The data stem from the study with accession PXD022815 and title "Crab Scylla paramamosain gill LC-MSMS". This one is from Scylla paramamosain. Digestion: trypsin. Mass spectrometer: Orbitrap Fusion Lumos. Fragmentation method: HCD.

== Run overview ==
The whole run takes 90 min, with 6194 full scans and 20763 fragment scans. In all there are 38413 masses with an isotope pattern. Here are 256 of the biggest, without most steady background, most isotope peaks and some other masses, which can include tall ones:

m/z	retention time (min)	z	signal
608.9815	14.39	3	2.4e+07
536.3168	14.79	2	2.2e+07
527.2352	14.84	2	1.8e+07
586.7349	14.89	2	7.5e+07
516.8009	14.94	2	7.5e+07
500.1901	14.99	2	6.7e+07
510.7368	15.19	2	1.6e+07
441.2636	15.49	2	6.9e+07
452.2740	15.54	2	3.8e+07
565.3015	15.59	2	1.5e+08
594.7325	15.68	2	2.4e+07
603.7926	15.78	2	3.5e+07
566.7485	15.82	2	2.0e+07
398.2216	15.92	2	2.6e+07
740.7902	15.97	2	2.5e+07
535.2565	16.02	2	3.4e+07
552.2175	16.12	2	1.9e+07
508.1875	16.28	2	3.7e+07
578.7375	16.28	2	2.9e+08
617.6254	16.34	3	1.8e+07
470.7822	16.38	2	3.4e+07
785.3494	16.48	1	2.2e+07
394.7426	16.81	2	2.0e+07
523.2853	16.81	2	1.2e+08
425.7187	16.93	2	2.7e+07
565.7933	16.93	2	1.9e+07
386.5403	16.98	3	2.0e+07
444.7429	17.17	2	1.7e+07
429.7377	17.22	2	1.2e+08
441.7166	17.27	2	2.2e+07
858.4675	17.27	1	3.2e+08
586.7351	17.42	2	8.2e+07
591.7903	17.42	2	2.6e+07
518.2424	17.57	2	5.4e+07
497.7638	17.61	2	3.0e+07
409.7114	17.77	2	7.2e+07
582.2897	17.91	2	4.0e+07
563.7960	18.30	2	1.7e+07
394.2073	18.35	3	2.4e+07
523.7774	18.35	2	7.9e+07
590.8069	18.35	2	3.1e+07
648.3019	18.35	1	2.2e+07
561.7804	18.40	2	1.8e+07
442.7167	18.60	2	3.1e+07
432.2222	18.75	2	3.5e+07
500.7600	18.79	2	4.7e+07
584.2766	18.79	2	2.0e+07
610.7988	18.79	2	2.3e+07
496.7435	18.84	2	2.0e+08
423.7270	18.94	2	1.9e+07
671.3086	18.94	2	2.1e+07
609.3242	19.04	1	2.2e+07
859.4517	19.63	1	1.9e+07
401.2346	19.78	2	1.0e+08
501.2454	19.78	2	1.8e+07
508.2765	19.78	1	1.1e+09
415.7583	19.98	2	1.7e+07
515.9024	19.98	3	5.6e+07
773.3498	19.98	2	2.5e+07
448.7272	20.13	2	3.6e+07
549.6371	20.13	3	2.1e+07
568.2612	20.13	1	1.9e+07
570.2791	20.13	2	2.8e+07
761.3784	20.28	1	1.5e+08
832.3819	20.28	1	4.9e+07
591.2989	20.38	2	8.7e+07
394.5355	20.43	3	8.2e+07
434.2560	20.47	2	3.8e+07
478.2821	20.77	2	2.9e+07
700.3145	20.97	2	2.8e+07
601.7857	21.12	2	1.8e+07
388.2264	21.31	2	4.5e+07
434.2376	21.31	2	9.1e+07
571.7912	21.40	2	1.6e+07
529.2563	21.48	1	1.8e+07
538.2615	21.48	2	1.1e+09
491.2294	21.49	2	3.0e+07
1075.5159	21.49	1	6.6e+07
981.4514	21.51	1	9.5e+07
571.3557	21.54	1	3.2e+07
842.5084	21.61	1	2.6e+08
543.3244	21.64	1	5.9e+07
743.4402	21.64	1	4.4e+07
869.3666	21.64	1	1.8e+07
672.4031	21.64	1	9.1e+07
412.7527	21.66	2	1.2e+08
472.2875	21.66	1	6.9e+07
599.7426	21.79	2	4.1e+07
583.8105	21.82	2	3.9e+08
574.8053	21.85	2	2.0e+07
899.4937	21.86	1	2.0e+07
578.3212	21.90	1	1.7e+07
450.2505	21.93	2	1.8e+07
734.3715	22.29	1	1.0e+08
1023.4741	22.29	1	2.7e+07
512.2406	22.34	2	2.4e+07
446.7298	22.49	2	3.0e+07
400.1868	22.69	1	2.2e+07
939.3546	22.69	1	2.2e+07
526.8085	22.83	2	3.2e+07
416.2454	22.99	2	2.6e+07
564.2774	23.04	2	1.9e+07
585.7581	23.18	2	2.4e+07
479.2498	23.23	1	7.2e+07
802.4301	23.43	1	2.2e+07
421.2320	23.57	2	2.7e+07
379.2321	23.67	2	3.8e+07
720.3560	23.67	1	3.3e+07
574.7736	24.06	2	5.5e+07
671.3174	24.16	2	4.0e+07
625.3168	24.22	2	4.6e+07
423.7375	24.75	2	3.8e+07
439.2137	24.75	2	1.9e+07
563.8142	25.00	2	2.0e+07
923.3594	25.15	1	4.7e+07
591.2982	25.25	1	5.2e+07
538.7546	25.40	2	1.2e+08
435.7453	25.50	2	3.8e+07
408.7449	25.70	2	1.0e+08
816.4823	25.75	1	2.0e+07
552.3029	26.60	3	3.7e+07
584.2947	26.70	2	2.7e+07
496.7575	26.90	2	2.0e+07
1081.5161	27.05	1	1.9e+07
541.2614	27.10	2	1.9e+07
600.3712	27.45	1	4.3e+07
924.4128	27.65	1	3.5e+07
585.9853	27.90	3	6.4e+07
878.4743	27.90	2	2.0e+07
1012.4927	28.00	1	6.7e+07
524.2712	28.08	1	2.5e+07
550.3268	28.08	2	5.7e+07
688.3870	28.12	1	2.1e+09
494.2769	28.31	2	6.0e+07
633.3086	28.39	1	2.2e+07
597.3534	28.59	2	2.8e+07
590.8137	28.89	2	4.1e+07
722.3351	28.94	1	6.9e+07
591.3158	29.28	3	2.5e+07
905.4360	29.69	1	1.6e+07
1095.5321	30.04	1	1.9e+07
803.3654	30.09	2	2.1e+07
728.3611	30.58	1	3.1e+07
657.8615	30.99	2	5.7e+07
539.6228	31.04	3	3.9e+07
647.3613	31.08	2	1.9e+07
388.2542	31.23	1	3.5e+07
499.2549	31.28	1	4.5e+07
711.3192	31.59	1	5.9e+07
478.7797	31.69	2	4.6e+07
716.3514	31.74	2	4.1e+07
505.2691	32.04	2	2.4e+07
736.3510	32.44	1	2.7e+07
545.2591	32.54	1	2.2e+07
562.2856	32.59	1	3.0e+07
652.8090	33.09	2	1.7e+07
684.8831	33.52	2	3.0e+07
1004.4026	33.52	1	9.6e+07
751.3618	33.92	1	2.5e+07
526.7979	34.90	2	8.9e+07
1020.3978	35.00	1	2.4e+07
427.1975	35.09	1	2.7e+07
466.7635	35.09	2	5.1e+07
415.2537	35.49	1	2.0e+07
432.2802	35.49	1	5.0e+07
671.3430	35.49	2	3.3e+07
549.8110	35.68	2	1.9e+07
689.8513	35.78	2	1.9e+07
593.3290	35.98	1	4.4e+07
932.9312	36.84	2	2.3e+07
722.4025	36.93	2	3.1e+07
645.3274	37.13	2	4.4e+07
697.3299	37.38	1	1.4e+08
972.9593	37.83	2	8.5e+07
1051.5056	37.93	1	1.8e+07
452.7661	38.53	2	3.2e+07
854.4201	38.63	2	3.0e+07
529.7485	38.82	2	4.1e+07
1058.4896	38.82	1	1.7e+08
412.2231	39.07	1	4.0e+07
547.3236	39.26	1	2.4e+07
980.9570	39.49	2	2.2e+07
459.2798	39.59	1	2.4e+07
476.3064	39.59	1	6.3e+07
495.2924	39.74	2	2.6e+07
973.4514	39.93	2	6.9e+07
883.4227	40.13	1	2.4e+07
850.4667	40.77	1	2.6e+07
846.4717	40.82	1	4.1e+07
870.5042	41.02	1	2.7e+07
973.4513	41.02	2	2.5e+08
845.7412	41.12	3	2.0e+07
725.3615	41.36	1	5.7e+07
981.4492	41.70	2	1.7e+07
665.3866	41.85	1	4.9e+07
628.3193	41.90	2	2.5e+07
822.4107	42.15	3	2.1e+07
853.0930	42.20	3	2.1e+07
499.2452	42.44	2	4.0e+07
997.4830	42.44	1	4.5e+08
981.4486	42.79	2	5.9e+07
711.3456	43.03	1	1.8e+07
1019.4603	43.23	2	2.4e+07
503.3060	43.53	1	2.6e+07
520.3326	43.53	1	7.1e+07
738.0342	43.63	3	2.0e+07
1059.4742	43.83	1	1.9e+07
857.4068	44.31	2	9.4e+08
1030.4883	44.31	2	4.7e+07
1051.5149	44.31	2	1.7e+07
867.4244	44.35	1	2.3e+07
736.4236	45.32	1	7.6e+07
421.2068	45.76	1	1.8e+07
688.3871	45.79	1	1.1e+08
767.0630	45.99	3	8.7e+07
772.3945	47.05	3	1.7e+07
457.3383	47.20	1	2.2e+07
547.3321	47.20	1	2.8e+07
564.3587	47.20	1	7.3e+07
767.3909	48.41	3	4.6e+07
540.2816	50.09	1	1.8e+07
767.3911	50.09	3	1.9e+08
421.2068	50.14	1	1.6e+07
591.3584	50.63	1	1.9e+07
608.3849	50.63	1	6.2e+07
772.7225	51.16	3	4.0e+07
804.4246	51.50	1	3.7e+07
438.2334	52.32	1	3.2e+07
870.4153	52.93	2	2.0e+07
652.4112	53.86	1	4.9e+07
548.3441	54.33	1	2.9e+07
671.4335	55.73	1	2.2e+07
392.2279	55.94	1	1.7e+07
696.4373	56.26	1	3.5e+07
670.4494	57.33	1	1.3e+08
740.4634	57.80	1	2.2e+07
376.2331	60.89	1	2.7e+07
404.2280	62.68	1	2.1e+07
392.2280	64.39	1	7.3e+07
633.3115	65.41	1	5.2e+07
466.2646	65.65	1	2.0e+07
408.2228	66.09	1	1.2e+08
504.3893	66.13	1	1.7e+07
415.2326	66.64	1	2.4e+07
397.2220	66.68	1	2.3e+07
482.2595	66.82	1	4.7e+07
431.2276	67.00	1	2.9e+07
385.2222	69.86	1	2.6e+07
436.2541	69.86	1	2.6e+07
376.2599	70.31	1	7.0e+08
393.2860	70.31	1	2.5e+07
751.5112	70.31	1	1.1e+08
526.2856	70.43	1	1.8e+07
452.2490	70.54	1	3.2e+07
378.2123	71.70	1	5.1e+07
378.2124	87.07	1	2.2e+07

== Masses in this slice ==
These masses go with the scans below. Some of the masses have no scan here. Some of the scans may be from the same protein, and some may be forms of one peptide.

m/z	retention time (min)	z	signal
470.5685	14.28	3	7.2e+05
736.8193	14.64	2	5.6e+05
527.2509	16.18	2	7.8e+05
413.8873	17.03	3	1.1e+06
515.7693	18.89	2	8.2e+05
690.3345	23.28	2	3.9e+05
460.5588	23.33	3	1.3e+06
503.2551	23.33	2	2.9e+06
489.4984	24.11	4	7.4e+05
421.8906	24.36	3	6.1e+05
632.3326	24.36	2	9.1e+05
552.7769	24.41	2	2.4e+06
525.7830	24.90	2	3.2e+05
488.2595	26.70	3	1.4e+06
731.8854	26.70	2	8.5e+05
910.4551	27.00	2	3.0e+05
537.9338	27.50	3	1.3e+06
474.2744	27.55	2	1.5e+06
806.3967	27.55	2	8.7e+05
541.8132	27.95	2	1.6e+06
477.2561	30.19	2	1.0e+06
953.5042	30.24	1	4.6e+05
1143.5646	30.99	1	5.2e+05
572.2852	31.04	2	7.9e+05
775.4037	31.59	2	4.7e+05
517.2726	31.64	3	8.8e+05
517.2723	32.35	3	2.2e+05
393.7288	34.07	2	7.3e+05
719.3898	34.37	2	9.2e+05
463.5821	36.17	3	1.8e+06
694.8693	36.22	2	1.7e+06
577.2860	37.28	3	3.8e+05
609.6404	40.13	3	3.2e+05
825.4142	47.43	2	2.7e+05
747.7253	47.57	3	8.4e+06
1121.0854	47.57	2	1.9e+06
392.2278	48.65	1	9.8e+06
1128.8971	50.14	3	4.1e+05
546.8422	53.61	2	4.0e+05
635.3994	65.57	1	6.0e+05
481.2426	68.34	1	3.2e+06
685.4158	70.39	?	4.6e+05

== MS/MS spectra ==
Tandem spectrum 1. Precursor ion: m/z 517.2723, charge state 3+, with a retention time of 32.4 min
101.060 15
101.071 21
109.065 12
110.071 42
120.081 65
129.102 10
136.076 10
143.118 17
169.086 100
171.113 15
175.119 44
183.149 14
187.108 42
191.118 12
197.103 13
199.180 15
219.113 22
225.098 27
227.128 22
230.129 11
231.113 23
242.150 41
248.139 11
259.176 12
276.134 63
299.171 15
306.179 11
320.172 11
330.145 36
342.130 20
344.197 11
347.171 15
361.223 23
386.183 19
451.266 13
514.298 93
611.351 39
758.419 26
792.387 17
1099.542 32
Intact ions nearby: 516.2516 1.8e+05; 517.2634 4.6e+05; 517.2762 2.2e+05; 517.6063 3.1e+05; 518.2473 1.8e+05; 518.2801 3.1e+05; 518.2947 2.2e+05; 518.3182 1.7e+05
Best candidate: ILSHPEDFPPIER 0.90
Annotation: 110.071 imm H, 120.081 imm F, 175.119 y1, 199.180 a2, 306.179 y5²⁺, 342.130 int(PED), 451.266 b4, 514.298 y4, 611.351 y5, 758.419 y6, 792.387 b7, 1099.542 y9

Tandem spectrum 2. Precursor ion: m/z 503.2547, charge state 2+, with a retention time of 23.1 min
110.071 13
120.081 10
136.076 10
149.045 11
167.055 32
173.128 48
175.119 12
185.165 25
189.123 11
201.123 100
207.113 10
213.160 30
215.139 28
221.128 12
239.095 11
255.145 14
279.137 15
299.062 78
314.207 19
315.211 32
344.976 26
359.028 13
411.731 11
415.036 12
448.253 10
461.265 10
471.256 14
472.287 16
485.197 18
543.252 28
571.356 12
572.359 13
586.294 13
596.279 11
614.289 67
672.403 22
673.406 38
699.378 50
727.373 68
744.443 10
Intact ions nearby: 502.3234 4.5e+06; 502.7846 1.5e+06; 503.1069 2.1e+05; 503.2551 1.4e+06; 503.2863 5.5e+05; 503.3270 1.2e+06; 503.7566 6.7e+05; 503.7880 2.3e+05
Best candidate: QREEALM[+15.9949]L 0.50
Annotation: 215.139 y2-CH4SO, 279.137 y2, 471.256 p-CH4SO²⁺, 543.252 b4, 586.294 a5, 596.279 b5-H2O, 614.289 b5, 699.378 a6, 727.373 b6

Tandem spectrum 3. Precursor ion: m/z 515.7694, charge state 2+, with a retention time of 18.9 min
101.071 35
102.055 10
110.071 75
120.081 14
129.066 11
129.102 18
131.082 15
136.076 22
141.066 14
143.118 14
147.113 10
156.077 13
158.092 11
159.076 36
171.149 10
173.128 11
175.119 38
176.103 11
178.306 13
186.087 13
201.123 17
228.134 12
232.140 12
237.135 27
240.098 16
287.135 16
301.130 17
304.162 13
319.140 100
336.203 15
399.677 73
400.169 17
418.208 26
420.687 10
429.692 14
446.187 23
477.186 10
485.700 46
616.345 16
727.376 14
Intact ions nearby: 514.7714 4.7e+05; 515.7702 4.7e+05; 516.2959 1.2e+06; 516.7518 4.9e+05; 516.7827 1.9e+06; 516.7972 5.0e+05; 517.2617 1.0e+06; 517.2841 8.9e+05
Best candidate: TGQQVVVHY 0.99
Annotation: 101.071 imm Q, 110.071 imm H, 131.082 a2, 136.076 imm Y, 141.066 b2-H2O, 159.076 b2, 287.135 b3, 301.130 y2-H2O, 319.140 y2, 336.203 int(VVH), 418.208 y3, 616.345 y5, 727.376 y6-NH3

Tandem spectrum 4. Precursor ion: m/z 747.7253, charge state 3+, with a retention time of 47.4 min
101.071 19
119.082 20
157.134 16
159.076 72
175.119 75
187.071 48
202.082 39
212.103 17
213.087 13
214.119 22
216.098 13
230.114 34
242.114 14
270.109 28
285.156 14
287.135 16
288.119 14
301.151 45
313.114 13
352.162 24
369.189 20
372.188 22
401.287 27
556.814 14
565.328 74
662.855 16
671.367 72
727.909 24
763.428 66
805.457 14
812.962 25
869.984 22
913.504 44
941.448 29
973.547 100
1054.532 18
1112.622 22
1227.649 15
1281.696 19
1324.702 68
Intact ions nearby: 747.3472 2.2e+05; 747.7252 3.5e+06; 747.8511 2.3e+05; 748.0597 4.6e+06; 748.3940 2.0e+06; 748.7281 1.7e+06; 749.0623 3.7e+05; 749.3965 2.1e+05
Best candidate: DATQSNVAIPDRPAFQELIR 0.99
Annotation: 101.071 imm Q, 159.076 a2, 175.119 y1, 187.071 b2, 202.082 int(SN), 212.103 int(TQ-H2O), 213.087 int(PD), 214.119 int(NV), 216.098 int(QS), 230.114 int(TQ), 270.109 b3-H2O, 285.156 int(NVA), 288.119 b3, 301.151 int(ATQ), 369.189 int(PDR), 372.188 int(SNVA), 401.287 y3, 556.814 y9-NH3²⁺, 565.328 y9²⁺, 662.855 y11-NH3²⁺, 671.367 y11²⁺, 727.909 y12²⁺, 763.428 y13²⁺, 805.457 y6, 812.962 y14²⁺, 869.984 y15²⁺, 913.504 y16²⁺, 973.547 y8, 1112.622 y9-NH3, 1227.649 y10-NH3, 1324.702 y11-NH3

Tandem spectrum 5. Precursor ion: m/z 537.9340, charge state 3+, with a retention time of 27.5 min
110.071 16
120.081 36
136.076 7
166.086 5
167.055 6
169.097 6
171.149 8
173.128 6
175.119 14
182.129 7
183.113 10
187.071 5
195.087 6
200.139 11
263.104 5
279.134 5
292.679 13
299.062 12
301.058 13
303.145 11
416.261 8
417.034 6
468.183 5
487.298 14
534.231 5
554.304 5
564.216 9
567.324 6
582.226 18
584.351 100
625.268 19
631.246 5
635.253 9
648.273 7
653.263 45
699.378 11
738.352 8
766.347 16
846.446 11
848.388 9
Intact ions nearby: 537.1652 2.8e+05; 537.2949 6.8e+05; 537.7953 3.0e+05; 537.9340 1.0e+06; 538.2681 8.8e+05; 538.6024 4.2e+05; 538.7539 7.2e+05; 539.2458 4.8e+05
Best candidate: HGSGEGGALFDPALQR 0.99
Annotation: 110.071 imm H, 120.081 imm F, 169.097 int(PA), 175.119 y1, 187.071 int(GE), 195.087 b2, 263.104 b6²⁺, 292.679 y5²⁺, 416.261 y3, 468.183 b5, 487.298 y4, 564.216 b7-H2O, 567.324 y5-NH3, 582.226 b7, 584.351 y5, 625.268 a8, 635.253 b8-H2O, 653.263 b8, 699.378 y6, 738.352 a9, 766.347 b9, 846.446 y7

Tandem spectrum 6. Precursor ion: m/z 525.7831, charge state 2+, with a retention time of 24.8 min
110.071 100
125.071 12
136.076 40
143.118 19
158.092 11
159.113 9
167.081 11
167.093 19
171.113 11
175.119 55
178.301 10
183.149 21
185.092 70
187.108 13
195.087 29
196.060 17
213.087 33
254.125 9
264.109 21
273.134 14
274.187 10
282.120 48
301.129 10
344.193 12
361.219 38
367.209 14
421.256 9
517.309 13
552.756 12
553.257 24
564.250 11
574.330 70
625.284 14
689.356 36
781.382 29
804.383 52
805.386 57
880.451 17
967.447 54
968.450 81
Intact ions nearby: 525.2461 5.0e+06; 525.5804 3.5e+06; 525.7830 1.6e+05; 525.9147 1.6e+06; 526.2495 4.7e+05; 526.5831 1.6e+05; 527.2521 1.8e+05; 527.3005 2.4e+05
Best candidate: AVVGSTDFVR 0.85
Annotation: 143.118 a2, 158.092 y1-NH3, 171.113 b2, 175.119 y1, 274.187 y2, 421.256 y3, 781.382 y7, 880.451 y8

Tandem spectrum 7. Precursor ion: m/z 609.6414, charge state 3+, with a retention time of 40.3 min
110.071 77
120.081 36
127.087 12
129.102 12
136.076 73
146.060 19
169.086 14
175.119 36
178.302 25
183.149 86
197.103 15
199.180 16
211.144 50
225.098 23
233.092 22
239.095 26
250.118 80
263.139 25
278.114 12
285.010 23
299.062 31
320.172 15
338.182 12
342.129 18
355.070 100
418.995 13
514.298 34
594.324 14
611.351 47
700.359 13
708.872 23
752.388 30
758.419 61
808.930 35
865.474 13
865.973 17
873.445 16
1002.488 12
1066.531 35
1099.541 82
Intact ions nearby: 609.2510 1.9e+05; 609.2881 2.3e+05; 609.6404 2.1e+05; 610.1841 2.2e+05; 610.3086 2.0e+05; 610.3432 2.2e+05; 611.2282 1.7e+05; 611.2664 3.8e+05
Compared with scan 1, this peptide measures about 277.11 Da heavier. Shared peaks include that scan's y1, y4, y5, y6 and y9.
Best candidate: NYILSHPEDFPPIER 0.99
Annotation: 110.071 imm H, 120.081 imm F, 136.076 imm Y, 175.119 y1, 183.149 int(PI-CO), 197.103 int(SH-CO), 211.144 int(PI), 225.098 int(SH), 250.118 a2, 278.114 b2, 320.172 int(LSH-H2O), 338.182 int(LSH), 342.129 int(PED), 514.298 y4, 594.324 y5-NH3, 611.351 y5, 758.419 y6, 873.445 y7, 1002.488 y8, 1099.541 y9

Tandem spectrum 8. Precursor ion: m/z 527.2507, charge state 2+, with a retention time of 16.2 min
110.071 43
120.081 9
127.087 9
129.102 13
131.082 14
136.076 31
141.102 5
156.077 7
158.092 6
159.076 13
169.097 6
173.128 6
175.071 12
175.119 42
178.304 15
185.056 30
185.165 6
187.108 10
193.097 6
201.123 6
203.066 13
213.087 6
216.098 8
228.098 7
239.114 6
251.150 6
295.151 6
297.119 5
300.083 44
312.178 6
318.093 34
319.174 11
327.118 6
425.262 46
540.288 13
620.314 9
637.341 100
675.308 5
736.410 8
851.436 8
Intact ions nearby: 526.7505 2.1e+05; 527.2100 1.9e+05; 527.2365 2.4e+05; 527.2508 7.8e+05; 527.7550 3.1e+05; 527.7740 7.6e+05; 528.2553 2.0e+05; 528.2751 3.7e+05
Best candidate: DSDVPDLHR 0.99
Annotation: 110.071 imm H, 158.092 y1-NH3, 175.071 a2, 175.119 y1, 185.056 b2-H2O, 203.066 b2, 213.087 int(PD), 251.150 int(LH), 295.151 y2-NH3, 300.083 b3-H2O, 312.178 y2, 318.093 b3, 319.174 y5²⁺, 425.262 y3, 540.288 y4, 620.314 y5-NH3, 637.341 y5, 736.410 y6, 851.436 y7

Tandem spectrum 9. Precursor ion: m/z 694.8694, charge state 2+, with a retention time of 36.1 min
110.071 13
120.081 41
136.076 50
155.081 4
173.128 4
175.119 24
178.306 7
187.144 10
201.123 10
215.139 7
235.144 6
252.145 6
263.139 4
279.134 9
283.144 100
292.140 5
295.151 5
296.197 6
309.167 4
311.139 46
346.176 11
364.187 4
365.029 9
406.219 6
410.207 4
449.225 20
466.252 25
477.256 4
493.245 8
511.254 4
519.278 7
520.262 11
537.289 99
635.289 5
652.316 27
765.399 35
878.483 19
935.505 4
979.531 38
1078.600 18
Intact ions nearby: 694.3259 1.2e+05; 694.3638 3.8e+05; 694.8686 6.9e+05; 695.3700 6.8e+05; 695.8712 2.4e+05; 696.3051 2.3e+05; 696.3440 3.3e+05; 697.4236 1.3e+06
Best candidate: FYVTIIDAPGHR 0.99
Annotation: 110.071 imm H, 120.081 imm F, 136.076 imm Y, 155.081 int(PG), 173.128 int(VT-CO), 175.119 y1, 187.144 int(TI-CO), 201.123 int(VT), 215.139 int(TI), 235.144 int(YV-CO), 263.139 int(YV), 283.144 a2, 292.140 int(PGH), 295.151 y2-NH3, 311.139 b2, 346.176 int(YVT-H2O), 364.187 int(YVT), 410.207 b3, 449.225 y4-NH3, 466.252 y4, 493.245 b4-H2O, 511.254 b4, 520.262 y5-NH3, 537.289 y5, 635.289 y6-NH3, 652.316 y6, 765.399 y7, 878.483 y8, 979.531 y9, 1078.600 y10

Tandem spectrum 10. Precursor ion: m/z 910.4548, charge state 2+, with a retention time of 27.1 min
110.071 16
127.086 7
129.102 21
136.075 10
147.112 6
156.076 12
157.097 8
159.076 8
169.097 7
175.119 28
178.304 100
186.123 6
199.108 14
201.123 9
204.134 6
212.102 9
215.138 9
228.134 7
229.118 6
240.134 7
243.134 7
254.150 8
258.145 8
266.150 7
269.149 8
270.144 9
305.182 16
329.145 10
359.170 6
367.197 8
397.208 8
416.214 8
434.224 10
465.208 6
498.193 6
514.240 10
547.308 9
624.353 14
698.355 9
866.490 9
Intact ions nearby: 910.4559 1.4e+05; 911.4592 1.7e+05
Best candidate: TSTGVEITAGGNNALETGK 0.90
Annotation: 129.102 y1-H2O, 147.112 y1, 186.123 y2-H2O, 204.134 y2, 305.182 y3, 329.145 b4-H2O, 416.214 y4-H2O, 434.224 y4, 547.308 y5

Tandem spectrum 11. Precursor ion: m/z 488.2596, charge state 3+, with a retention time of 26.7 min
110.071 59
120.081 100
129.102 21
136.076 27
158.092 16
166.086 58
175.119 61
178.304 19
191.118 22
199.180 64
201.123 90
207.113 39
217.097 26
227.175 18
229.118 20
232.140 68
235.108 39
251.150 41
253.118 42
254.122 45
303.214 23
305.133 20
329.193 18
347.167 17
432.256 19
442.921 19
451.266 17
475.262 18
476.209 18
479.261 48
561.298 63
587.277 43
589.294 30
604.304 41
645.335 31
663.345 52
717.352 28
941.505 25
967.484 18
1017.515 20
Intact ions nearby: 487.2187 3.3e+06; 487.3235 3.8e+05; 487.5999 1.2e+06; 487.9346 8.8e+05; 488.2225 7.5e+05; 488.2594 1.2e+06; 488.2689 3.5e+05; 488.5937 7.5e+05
Best candidate: DLLHPSPVEEK[+43.0058]R 0.90
Annotation: 110.071 imm H, 158.092 y1-NH3, 175.119 y1, 201.123 a2, 229.118 b2, 329.193 y2-NH3, 451.266 a4, 475.262 y3, 479.261 b4, 587.277 y4-NH3, 604.304 y4, 645.335 b6-H2O, 663.345 b6, 967.484 y8-NH3

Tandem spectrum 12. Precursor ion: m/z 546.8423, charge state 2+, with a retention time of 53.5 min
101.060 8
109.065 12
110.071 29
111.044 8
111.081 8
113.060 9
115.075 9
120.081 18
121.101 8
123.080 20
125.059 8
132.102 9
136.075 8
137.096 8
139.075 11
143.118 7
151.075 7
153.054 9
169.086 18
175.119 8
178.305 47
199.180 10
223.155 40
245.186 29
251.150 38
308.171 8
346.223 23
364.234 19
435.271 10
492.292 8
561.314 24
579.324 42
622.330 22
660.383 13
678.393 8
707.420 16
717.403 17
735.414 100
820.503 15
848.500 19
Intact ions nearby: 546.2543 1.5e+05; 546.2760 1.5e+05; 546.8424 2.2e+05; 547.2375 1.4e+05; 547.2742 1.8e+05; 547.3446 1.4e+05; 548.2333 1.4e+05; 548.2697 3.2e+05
Best candidate: HIIAGSVGLLL 0.99
Annotation: 110.071 imm H, 132.102 y1, 223.155 a2, 245.186 y2, 251.150 b2, 346.223 b3-H2O, 364.234 b3, 435.271 b4, 492.292 b5, 561.314 b6-H2O, 579.324 b6, 660.383 b7-H2O, 678.393 b7, 707.420 a8, 717.403 b8-H2O, 735.414 b8, 820.503 a9, 848.500 b9

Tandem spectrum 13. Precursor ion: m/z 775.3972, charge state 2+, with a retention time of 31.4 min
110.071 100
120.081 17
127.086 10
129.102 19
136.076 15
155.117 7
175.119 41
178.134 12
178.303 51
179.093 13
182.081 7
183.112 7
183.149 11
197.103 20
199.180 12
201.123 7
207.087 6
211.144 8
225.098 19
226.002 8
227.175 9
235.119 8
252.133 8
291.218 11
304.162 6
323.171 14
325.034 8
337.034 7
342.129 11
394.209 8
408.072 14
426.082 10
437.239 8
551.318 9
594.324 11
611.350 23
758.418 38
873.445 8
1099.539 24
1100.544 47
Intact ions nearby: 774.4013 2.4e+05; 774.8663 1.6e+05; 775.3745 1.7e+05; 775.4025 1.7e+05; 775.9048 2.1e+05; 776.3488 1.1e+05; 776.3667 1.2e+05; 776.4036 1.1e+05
Same neutral mass as scan 1, at another charge. Recurring here: scan 1's y1, y5, y6 and y9.
Best candidate: ILSHPEDFPPIER 0.90
Annotation: 110.071 imm H, 120.081 imm F, 175.119 y1, 183.112 int(LS-H2O), 183.149 int(PI-CO), 197.103 int(SH-CO), 199.180 a2, 201.123 int(LS), 207.087 int(SH-H2O), 211.144 int(PI), 225.098 int(SH), 227.175 b2, 235.119 int(HP), 304.162 y2, 342.129 int(PED), 437.239 int(PPIE), 594.324 y5-NH3, 611.350 y5, 758.418 y6, 873.445 y7, 1099.539 y9

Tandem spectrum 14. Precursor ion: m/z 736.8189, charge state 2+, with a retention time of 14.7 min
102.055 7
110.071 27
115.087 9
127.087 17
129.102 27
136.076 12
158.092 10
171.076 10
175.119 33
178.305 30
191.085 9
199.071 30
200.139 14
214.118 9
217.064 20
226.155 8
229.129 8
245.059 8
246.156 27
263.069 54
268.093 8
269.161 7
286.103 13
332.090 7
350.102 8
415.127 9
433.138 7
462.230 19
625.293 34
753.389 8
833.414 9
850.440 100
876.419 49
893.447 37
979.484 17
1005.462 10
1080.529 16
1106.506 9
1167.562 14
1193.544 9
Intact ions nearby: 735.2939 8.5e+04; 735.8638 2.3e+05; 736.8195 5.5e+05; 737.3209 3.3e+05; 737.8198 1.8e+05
Best candidate: no confident match

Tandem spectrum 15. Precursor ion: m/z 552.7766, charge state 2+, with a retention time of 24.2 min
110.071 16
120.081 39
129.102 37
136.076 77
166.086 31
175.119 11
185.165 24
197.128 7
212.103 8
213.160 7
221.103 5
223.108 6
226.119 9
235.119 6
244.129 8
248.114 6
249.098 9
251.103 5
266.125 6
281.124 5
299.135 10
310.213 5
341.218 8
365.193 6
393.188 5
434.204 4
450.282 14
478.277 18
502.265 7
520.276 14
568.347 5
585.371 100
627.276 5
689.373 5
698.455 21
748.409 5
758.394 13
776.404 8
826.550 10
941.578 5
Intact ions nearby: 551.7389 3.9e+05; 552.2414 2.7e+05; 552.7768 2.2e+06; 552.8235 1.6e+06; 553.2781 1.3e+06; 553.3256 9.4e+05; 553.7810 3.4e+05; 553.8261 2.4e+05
Best candidate: LVQHPNSYF 0.99
Annotation: 110.071 imm H, 120.081 imm F, 136.076 imm Y, 166.086 y1, 185.165 a2, 212.103 int(PN), 213.160 b2, 223.108 int(SY-CO), 235.119 int(HP), 251.103 int(SY), 266.125 int(QH), 281.124 int(PNS-H2O), 299.135 int(PNS), 341.218 b3, 365.193 int(VQH), 450.282 a4, 478.277 b4, 627.276 y5, 689.373 b6, 748.409 a7, 758.394 b7-H2O, 776.404 b7

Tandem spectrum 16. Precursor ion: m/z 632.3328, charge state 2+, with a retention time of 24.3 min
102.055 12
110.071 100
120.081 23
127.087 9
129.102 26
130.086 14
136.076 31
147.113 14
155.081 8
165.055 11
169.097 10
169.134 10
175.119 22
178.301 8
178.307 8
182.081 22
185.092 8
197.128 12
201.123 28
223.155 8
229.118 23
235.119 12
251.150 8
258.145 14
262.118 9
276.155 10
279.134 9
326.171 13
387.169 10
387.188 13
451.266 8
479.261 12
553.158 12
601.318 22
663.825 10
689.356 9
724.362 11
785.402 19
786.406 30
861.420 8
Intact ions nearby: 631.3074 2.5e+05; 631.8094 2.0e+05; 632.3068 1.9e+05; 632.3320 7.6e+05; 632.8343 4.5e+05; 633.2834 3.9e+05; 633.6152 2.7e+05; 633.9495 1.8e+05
Relative to scan 11, the neutral mass is about 199.11 Da lighter. The peaks in common include scan 11's b2 and b4. Moved by the same mass: scan 11's y3 to 276.155 (y2 here).
Best candidate: DLLHPSPVEEK 0.99
Annotation: 102.055 imm E, 110.071 imm H, 129.102 y1-H2O, 130.086 y1-NH3, 147.113 y1, 169.134 int(PV-CO), 185.092 int(PS), 197.128 int(PV), 201.123 a2, 223.155 int(LH-CO), 229.118 b2, 235.119 int(HP), 251.150 int(LH), 258.145 y2-H2O, 276.155 y2, 326.171 int(PVE), 387.188 y3-H2O, 451.266 a4, 479.261 b4, 601.318 y5, 785.402 y7

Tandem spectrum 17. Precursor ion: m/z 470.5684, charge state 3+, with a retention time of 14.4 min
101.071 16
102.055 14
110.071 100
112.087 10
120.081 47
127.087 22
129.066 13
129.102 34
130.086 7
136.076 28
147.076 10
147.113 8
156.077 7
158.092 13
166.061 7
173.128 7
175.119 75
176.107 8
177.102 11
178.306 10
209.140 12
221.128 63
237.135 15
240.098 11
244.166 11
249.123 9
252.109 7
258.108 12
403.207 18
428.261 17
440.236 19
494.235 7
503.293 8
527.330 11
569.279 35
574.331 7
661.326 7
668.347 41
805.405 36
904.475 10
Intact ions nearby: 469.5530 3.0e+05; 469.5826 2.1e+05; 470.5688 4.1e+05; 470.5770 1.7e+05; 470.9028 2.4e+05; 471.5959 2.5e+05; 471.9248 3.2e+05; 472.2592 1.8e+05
Best candidate: TFEQVHVEGAHR 0.99
Annotation: 101.071 imm Q, 102.055 imm E, 110.071 imm H, 112.087 imm R-NH3, 120.081 imm F, 129.066 int(GA), 158.092 y1-NH3, 175.119 y1, 209.140 int(VH-CO), 221.128 a2, 237.135 int(VH), 240.098 int(EQ-H2O), 249.123 b2, 258.108 int(EQ), 403.207 y7²⁺, 440.236 y4, 494.235 int(EQVH), 569.279 y5, 668.347 y6, 805.405 y7, 904.475 y8

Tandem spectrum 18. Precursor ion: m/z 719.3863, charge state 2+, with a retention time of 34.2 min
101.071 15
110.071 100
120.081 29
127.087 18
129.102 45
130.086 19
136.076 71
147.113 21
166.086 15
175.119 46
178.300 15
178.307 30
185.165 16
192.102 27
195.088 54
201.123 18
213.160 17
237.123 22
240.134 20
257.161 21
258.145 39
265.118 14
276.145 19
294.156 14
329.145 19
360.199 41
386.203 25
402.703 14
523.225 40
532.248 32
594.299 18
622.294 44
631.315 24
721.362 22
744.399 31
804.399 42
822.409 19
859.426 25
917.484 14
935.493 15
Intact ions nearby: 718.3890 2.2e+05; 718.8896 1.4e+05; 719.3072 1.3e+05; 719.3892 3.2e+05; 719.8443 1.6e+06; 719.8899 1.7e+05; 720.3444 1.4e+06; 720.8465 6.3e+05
Best candidate: HGVNDVVTLVEQK 0.99
Annotation: 101.071 imm Q, 110.071 imm H, 129.102 y1-H2O, 130.086 y1-NH3, 147.113 y1, 185.165 int(LV-CO), 195.088 b2, 201.123 int(VT), 213.160 int(LV), 257.161 y2-H2O, 258.145 y2-NH3, 276.145 b3-H2O, 294.156 b3, 329.145 int(VND), 386.203 y3-H2O, 402.703 b8-H2O²⁺, 523.225 b5, 594.299 a6, 622.294 b6, 721.362 b7, 804.399 b8-H2O, 822.409 b8, 917.484 b9-H2O, 935.493 b9

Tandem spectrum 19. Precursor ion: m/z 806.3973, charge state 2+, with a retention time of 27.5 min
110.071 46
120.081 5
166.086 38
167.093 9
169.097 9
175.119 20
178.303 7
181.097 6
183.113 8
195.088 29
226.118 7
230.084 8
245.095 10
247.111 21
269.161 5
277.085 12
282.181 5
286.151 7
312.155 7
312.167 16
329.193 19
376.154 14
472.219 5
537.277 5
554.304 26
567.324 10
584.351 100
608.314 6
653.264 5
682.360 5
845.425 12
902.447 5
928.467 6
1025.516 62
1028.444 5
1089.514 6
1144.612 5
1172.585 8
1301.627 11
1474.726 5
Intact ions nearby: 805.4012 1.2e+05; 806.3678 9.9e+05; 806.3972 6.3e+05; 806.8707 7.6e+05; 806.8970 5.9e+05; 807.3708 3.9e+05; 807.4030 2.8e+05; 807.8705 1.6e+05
Same neutral mass as scan 5, at another charge and at about the same time. The peaks in common include that scan's b2, b8, y1 and y5.
Best candidate: HGSGEGGALFDPALQR 0.90
Annotation: 110.071 imm H, 120.081 imm F, 167.093 a2, 169.097 int(PA), 175.119 y1, 195.088 b2, 282.181 int(PAL), 286.151 y2-NH3, 567.324 y5-NH3, 584.351 y5, 653.264 b8, 1028.444 b11, 1144.612 y11, 1474.726 y15

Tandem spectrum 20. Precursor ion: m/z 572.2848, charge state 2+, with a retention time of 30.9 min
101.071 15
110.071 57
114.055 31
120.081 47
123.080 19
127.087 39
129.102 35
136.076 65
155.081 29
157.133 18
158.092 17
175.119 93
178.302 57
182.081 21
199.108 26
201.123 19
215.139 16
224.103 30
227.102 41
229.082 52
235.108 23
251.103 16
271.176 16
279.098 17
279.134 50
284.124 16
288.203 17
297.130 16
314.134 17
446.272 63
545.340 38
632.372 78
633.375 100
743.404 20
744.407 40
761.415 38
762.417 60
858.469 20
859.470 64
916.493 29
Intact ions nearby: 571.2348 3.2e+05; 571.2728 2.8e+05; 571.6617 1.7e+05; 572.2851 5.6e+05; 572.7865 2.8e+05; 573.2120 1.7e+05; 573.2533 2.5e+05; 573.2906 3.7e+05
Best candidate: [+42.0106]-ADGPESVSAIR 0.99
Annotation: 114.055 b1, 158.092 y1-NH3, 175.119 y1, 229.082 b2, 271.176 y2-NH3, 284.124 int(GPE), 288.203 y2, 314.134 int(PES), 446.272 y4, 545.340 y5, 632.372 y6, 743.404 y7-H2O, 761.415 y7, 858.469 y8

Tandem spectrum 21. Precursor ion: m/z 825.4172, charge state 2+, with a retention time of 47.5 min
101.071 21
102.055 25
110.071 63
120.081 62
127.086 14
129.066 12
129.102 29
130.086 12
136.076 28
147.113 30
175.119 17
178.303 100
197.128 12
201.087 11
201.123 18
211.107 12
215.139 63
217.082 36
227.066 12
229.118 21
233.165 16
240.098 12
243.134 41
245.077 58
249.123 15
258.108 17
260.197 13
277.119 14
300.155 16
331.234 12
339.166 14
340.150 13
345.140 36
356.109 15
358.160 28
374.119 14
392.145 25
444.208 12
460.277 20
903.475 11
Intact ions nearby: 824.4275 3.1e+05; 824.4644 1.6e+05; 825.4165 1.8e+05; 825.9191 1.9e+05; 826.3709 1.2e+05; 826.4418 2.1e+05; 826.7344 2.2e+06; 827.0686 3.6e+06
Best candidate: LEDEFLSEQVEAIK 0.99
Annotation: 101.071 imm Q, 102.055 imm E, 120.081 imm F, 129.102 y1-H2O, 130.086 y1-NH3, 147.113 y1, 215.139 a2, 243.134 b2, 260.197 y2, 300.155 int(VEA), 331.234 y3, 340.150 b3-H2O, 345.140 int(SEQ), 356.109 int(EDE-H2O), 358.160 b3, 374.119 int(EDE), 392.145 int(DEF), 444.208 int(SEQV), 460.277 y4, 903.475 y8

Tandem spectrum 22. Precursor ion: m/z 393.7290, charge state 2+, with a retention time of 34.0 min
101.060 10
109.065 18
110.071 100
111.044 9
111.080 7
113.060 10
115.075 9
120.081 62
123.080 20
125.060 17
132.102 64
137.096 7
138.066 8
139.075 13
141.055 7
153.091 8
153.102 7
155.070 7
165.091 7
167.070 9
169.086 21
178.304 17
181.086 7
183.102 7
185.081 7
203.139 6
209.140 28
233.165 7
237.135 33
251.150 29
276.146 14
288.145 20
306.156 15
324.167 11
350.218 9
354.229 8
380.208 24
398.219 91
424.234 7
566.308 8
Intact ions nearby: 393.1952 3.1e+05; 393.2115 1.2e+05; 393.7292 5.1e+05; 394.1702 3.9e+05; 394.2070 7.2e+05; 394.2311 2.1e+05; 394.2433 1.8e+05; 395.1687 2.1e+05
Best candidate: FLHVSAL 0.70
Annotation: 110.071 imm H, 120.081 imm F, 132.102 y1, 203.139 y2, 209.140 int(HV-CO), 233.165 a2, 237.135 int(HV), 251.150 int(LH), 306.156 int(HVS-H2O), 324.167 int(HVS), 350.218 int(LHV), 380.208 b3-H2O, 398.219 b3, 566.308 b5-H2O

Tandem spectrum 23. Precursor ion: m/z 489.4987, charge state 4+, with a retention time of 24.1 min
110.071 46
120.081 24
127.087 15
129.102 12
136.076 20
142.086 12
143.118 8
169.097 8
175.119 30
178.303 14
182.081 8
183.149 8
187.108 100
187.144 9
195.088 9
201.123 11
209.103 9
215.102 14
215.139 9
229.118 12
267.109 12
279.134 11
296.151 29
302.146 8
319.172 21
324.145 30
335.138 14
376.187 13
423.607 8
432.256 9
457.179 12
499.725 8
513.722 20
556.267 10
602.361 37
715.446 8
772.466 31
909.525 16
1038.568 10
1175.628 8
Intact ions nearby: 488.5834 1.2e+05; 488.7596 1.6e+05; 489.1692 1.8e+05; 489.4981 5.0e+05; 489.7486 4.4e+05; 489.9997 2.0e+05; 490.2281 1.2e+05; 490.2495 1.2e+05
Best candidate: no reliable match

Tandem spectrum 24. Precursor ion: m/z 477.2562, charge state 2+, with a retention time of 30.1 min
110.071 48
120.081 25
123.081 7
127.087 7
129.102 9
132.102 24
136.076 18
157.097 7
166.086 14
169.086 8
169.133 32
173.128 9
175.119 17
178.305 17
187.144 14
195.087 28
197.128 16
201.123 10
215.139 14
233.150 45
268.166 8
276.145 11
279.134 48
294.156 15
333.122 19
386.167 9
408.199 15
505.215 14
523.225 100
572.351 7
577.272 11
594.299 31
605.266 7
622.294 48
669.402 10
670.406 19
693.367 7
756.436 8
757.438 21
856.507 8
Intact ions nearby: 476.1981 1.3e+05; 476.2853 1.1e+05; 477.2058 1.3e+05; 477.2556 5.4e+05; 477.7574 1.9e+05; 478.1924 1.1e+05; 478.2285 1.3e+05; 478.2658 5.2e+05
Compared with scan 18, the neutral mass is about 484.26 Da lighter. Recurring here: scan 18's b2, b3, b5 and b6.
Best candidate: HGVNDVVTL 0.99
Annotation: 110.071 imm H, 129.102 int(GV-CO), 132.102 y1, 157.097 int(GV), 173.128 int(VT-CO), 195.087 b2, 201.123 int(VT), 215.139 y2-H2O, 233.150 y2, 276.145 b3-H2O, 294.156 b3, 386.167 int(GVND), 408.199 b4, 505.215 b5-H2O, 523.225 b5, 594.299 a6, 605.266 b6-NH3, 622.294 b6

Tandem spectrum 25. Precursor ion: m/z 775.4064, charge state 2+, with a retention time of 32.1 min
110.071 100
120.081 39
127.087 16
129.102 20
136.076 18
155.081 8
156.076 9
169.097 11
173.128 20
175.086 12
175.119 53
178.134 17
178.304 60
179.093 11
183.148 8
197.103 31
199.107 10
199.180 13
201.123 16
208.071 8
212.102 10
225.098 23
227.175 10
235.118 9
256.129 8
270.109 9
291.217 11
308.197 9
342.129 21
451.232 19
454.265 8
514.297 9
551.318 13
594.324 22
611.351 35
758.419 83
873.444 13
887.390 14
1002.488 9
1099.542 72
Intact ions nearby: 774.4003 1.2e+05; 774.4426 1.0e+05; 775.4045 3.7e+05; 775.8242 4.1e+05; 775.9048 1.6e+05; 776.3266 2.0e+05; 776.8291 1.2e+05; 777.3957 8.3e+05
The same neutral mass as scan 1, in a different charge state and at about the same time. The peaks in common include scan 1's y1, y4, y5, y6 and y9.
Best candidate: ILSHPEDFPPIER 0.99
Annotation: 110.071 imm H, 120.081 imm F, 173.128 int(LS-CO), 175.119 y1, 197.103 int(SH-CO), 199.180 a2, 201.123 int(LS), 225.098 int(SH), 227.175 b2, 235.118 int(HP), 308.197 int(PPI), 342.129 int(PED), 514.297 y4, 594.324 y5-NH3, 611.351 y5, 758.419 y6, 873.444 y7, 1002.488 y8, 1099.542 y9

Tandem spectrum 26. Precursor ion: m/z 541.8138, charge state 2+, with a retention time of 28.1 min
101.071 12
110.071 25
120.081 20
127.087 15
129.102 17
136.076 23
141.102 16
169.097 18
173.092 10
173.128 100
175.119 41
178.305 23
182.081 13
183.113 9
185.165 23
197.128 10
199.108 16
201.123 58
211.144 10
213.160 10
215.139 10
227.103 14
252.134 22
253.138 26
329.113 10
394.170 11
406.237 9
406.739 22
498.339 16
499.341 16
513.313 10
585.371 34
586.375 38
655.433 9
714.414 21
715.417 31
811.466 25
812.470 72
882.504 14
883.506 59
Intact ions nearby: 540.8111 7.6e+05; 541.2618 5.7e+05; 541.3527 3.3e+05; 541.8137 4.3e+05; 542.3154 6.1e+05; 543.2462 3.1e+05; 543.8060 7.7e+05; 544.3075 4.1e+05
Best candidate: TVAPESPLLR 0.99
Annotation: 173.128 a2, 175.119 y1, 183.113 b2-H2O, 201.123 b2, 406.237 y7²⁺, 498.339 y4, 585.371 y5, 714.414 y6, 811.466 y7, 882.504 y8

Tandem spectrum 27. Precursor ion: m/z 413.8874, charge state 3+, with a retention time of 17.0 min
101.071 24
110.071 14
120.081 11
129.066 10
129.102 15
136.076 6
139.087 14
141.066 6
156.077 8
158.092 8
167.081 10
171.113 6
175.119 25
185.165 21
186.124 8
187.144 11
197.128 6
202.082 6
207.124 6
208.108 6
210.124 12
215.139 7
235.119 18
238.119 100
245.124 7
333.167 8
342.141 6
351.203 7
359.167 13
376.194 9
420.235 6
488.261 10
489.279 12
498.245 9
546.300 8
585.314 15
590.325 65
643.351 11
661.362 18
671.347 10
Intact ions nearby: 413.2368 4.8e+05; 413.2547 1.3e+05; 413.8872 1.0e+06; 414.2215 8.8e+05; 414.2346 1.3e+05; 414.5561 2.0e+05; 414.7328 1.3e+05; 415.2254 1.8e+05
Best candidate: VLGAQADPHGKF 0.80
Annotation: 101.071 imm Q, 110.071 imm H, 120.081 imm F, 185.165 a2, 351.203 y3, 488.261 y4, 585.314 y5

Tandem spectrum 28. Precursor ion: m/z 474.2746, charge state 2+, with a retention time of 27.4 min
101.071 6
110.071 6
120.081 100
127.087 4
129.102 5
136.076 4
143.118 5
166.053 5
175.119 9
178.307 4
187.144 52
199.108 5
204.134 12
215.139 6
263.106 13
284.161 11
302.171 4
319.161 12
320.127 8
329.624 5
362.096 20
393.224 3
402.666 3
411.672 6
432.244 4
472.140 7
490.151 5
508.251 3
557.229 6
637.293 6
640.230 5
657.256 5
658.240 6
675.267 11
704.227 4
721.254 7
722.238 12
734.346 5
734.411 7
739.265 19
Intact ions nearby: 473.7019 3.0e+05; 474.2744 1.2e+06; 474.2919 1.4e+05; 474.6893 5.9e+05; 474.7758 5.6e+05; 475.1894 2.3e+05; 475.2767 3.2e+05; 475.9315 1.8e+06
Best candidate: TLSTLIDGK 0.80
Annotation: 129.102 y1-H2O, 187.144 a2, 204.134 y2, 215.139 b2, 284.161 b3-H2O, 302.171 b3, 319.161 y3, 432.244 y4

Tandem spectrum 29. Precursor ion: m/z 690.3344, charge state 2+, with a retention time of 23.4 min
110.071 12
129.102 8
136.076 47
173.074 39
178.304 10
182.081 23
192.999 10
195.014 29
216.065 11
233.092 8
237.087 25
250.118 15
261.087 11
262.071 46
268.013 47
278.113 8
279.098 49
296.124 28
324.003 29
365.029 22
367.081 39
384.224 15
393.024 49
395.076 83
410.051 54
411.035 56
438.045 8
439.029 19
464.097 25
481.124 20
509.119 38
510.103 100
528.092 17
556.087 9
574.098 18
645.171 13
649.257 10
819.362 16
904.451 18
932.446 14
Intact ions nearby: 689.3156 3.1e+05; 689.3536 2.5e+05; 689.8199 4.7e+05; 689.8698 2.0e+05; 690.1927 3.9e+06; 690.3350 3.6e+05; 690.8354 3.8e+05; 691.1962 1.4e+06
Best candidate: FDRDDVALPGM[+15.9949]K 0.55
Annotation: 129.102 y1-H2O, 384.224 y4-CH4SO, 649.257 b5, 819.362 b7, 904.451 a8, 932.446 b8

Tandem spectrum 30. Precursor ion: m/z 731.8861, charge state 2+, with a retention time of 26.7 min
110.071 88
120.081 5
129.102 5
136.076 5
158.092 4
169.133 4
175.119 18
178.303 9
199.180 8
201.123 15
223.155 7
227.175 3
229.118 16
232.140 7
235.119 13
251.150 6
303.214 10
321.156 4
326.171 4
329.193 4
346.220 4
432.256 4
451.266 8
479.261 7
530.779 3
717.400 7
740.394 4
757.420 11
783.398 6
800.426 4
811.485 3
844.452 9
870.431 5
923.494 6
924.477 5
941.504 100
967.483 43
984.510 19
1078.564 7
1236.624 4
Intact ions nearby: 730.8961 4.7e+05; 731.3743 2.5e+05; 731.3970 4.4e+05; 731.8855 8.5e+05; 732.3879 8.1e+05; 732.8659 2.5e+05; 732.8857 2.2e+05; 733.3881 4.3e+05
Best candidate: unassigned

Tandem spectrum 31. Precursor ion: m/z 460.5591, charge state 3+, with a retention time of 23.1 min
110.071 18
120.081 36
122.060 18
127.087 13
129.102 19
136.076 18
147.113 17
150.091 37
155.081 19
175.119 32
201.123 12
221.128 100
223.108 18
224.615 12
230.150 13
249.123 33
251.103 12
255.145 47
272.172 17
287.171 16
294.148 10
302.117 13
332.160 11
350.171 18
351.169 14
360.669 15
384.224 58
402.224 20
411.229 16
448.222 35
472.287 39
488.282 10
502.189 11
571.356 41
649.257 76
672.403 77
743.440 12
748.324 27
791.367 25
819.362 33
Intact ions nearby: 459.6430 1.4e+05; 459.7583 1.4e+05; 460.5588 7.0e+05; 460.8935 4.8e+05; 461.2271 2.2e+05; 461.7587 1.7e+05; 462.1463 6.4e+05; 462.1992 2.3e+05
Best candidate: FDRDDVALPGM[+15.9949]K 0.99
Annotation: 120.081 imm F, 129.102 y1-H2O, 147.113 y1, 224.615 y4²⁺, 230.150 y2-CH4SO, 287.171 y3-CH4SO, 294.148 y2, 302.117 int(PGM[+15.9949]), 351.169 y3, 384.224 y4-CH4SO, 448.222 y4, 502.189 int(DRDD), 649.257 b5, 748.324 b6, 791.367 a7, 819.362 b7

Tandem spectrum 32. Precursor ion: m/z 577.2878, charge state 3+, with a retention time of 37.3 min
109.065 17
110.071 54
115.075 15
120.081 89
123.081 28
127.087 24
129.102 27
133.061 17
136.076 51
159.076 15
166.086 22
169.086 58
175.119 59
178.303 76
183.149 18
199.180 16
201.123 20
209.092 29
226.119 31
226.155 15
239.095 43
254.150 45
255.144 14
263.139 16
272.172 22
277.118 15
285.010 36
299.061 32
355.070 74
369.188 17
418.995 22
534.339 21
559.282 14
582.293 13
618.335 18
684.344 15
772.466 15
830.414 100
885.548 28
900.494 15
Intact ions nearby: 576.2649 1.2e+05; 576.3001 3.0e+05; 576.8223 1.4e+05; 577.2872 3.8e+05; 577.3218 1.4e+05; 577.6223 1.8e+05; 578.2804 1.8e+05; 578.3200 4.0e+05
Best candidate: DATQSNVAIPDRPAFQ 0.60
Annotation: 120.081 imm F, 159.076 a2, 277.118 y2-NH3, 618.335 y5, 830.414 y7

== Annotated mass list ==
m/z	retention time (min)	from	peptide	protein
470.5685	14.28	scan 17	TFEQVHVEGAHR	NADH dehydrogenase [ubiquinone] 1 alpha subcomplex subunit 9, mitochondrial (A0AAW0SLR9)
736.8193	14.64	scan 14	unknown	-
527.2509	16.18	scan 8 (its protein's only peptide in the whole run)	DSDVPDLHR	TRUD domain-containing protein (A0AAW0TSV8) (rests on one peptide)
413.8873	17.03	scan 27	VLGAQADPHGKF (uncertain)	Tyrosinase copper-binding domain-containing protein (A0AAW0UDF1), if the peptide is right
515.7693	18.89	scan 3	TGQQVVVHY	peptidylprolyl isomerase (D2DSH8)
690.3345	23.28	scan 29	FDRDDVALPGM[+15.9949]K (uncertain)	Ferritin (F8QV55), if the peptide is right
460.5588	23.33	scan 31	FDRDDVALPGM[+15.9949]K	Ferritin (F8QV55)
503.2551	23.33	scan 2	QREEALM[+15.9949]L (uncertain)	Tyrosinase copper-binding domain-containing protein (A0AAW0UDF1), if the peptide is right
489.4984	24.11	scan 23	unknown	-
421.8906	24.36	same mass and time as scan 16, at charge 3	DLLHPSPVEEK	40S ribosomal protein S27 (A0AAW0UXX6)
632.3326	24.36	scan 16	DLLHPSPVEEK	40S ribosomal protein S27 (A0AAW0UXX6)
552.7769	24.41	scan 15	LVQHPNSYF	40S ribosomal protein S27 (A0AAW0UXX6)
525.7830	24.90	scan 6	AVVGSTDFVR	Septin (V9I2Z6)
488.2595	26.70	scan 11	DLLHPSPVEEK[+43.0058]R	40S ribosomal protein S27 (A0AAW0UXX6)
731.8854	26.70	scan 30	unknown	-
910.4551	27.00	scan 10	TSTGVEITAGGNNALETGK	Voltage-dependent anion-selective channel protein 3 (A0AAW0TLF0)
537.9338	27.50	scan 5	HGSGEGGALFDPALQR	NADH dehydrogenase [ubiquinone] 1 beta subcomplex subunit 4 (A0AAW0SHH5)
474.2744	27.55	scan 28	TLSTLIDGK (uncertain)	Voltage-dependent anion-selective channel protein 3 (A0AAW0TLF0), if the peptide is right
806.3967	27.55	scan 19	HGSGEGGALFDPALQR	NADH dehydrogenase [ubiquinone] 1 beta subcomplex subunit 4 (A0AAW0SHH5)
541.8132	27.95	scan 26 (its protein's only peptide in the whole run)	TVAPESPLLR	Uncharacterized protein (A0AAW0UG36) (rests on one peptide)
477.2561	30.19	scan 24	HGVNDVVTL	60S ribosomal protein L7a (A0AAW0U953)
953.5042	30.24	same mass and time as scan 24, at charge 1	HGVNDVVTL	60S ribosomal protein L7a (A0AAW0U953)
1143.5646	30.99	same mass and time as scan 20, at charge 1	[+42.0106]-ADGPESVSAIR	NADH dehydrogenase [ubiquinone] 1 beta subcomplex subunit 4 (A0AAW0SHH5)
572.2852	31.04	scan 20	[+42.0106]-ADGPESVSAIR	NADH dehydrogenase [ubiquinone] 1 beta subcomplex subunit 4 (A0AAW0SHH5)
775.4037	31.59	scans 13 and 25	ILSHPEDFPPIER	NADH dehydrogenase [ubiquinone] 1 subunit C2 (A0AAW0TZ57)
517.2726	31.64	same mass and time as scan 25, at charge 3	ILSHPEDFPPIER	NADH dehydrogenase [ubiquinone] 1 subunit C2 (A0AAW0TZ57)
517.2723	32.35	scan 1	ILSHPEDFPPIER	NADH dehydrogenase [ubiquinone] 1 subunit C2 (A0AAW0TZ57)
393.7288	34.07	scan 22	FLHVSAL (uncertain)	NADH dehydrogenase [ubiquinone] 1 alpha subcomplex subunit 9, mitochondrial (A0AAW0SLR9), if the peptide is right
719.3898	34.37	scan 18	HGVNDVVTLVEQK	60S ribosomal protein L7a (A0AAW0U953)
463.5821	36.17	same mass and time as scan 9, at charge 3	FYVTIIDAPGHR	Elongation factor 1-alpha (A0AAW0TYU7)
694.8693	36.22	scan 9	FYVTIIDAPGHR	Elongation factor 1-alpha (A0AAW0TYU7)
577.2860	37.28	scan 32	DATQSNVAIPDRPAFQ (uncertain)	Tyrosinase copper-binding domain-containing protein (A0AAW0UDF1), if the peptide is right
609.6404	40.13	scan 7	NYILSHPEDFPPIER	NADH dehydrogenase [ubiquinone] 1 subunit C2 (A0AAW0TZ57)
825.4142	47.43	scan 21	LEDEFLSEQVEAIK	Ferritin (F8QV55)
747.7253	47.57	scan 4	DATQSNVAIPDRPAFQELIR	Tyrosinase copper-binding domain-containing protein (A0AAW0UDF1)
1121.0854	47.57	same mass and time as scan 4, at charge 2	DATQSNVAIPDRPAFQELIR	Tyrosinase copper-binding domain-containing protein (A0AAW0UDF1)
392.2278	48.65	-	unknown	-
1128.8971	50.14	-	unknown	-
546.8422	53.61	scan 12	HIIAGSVGLLL	NADH dehydrogenase [ubiquinone] 1 subunit C2 (A0AAW0TZ57)
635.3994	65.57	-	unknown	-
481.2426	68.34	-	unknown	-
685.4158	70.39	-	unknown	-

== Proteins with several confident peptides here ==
- Scans 1, 7, 12, 13 and 25: 3 peptides of NADH dehydrogenase [ubiquinone] 1 subunit C2 (O3P69_017206, A0AAW0TZ57). These scans cover residues 62-72 and 93-107 of its 121 residues.
- Scans 5, 19 and 20: 2 peptides of NADH dehydrogenase [ubiquinone] 1 beta subcomplex subunit 4 (O3P69_009113, A0AAW0SHH5). These scans cover residues 2-12 and 35-50 of its 113 residues.
- Scans 11, 15 and 16: 3 peptides of 40S ribosomal protein S27 (O3P69_007590, A0AAW0UXX6). These scans cover residues 6-17 and 24-32 of its 84 residues.
- Scans 18 and 24: 2 peptides of 60S ribosomal protein L7a (O3P69_005995, A0AAW0U953). These scans cover residues 144-156 of its 271 residues.
- Scans 21 and 31: 2 peptides of Ferritin (F8QV55). These scans cover residues 38-49 and 130-143 of its 170 residues. Scan 29 may belong here too.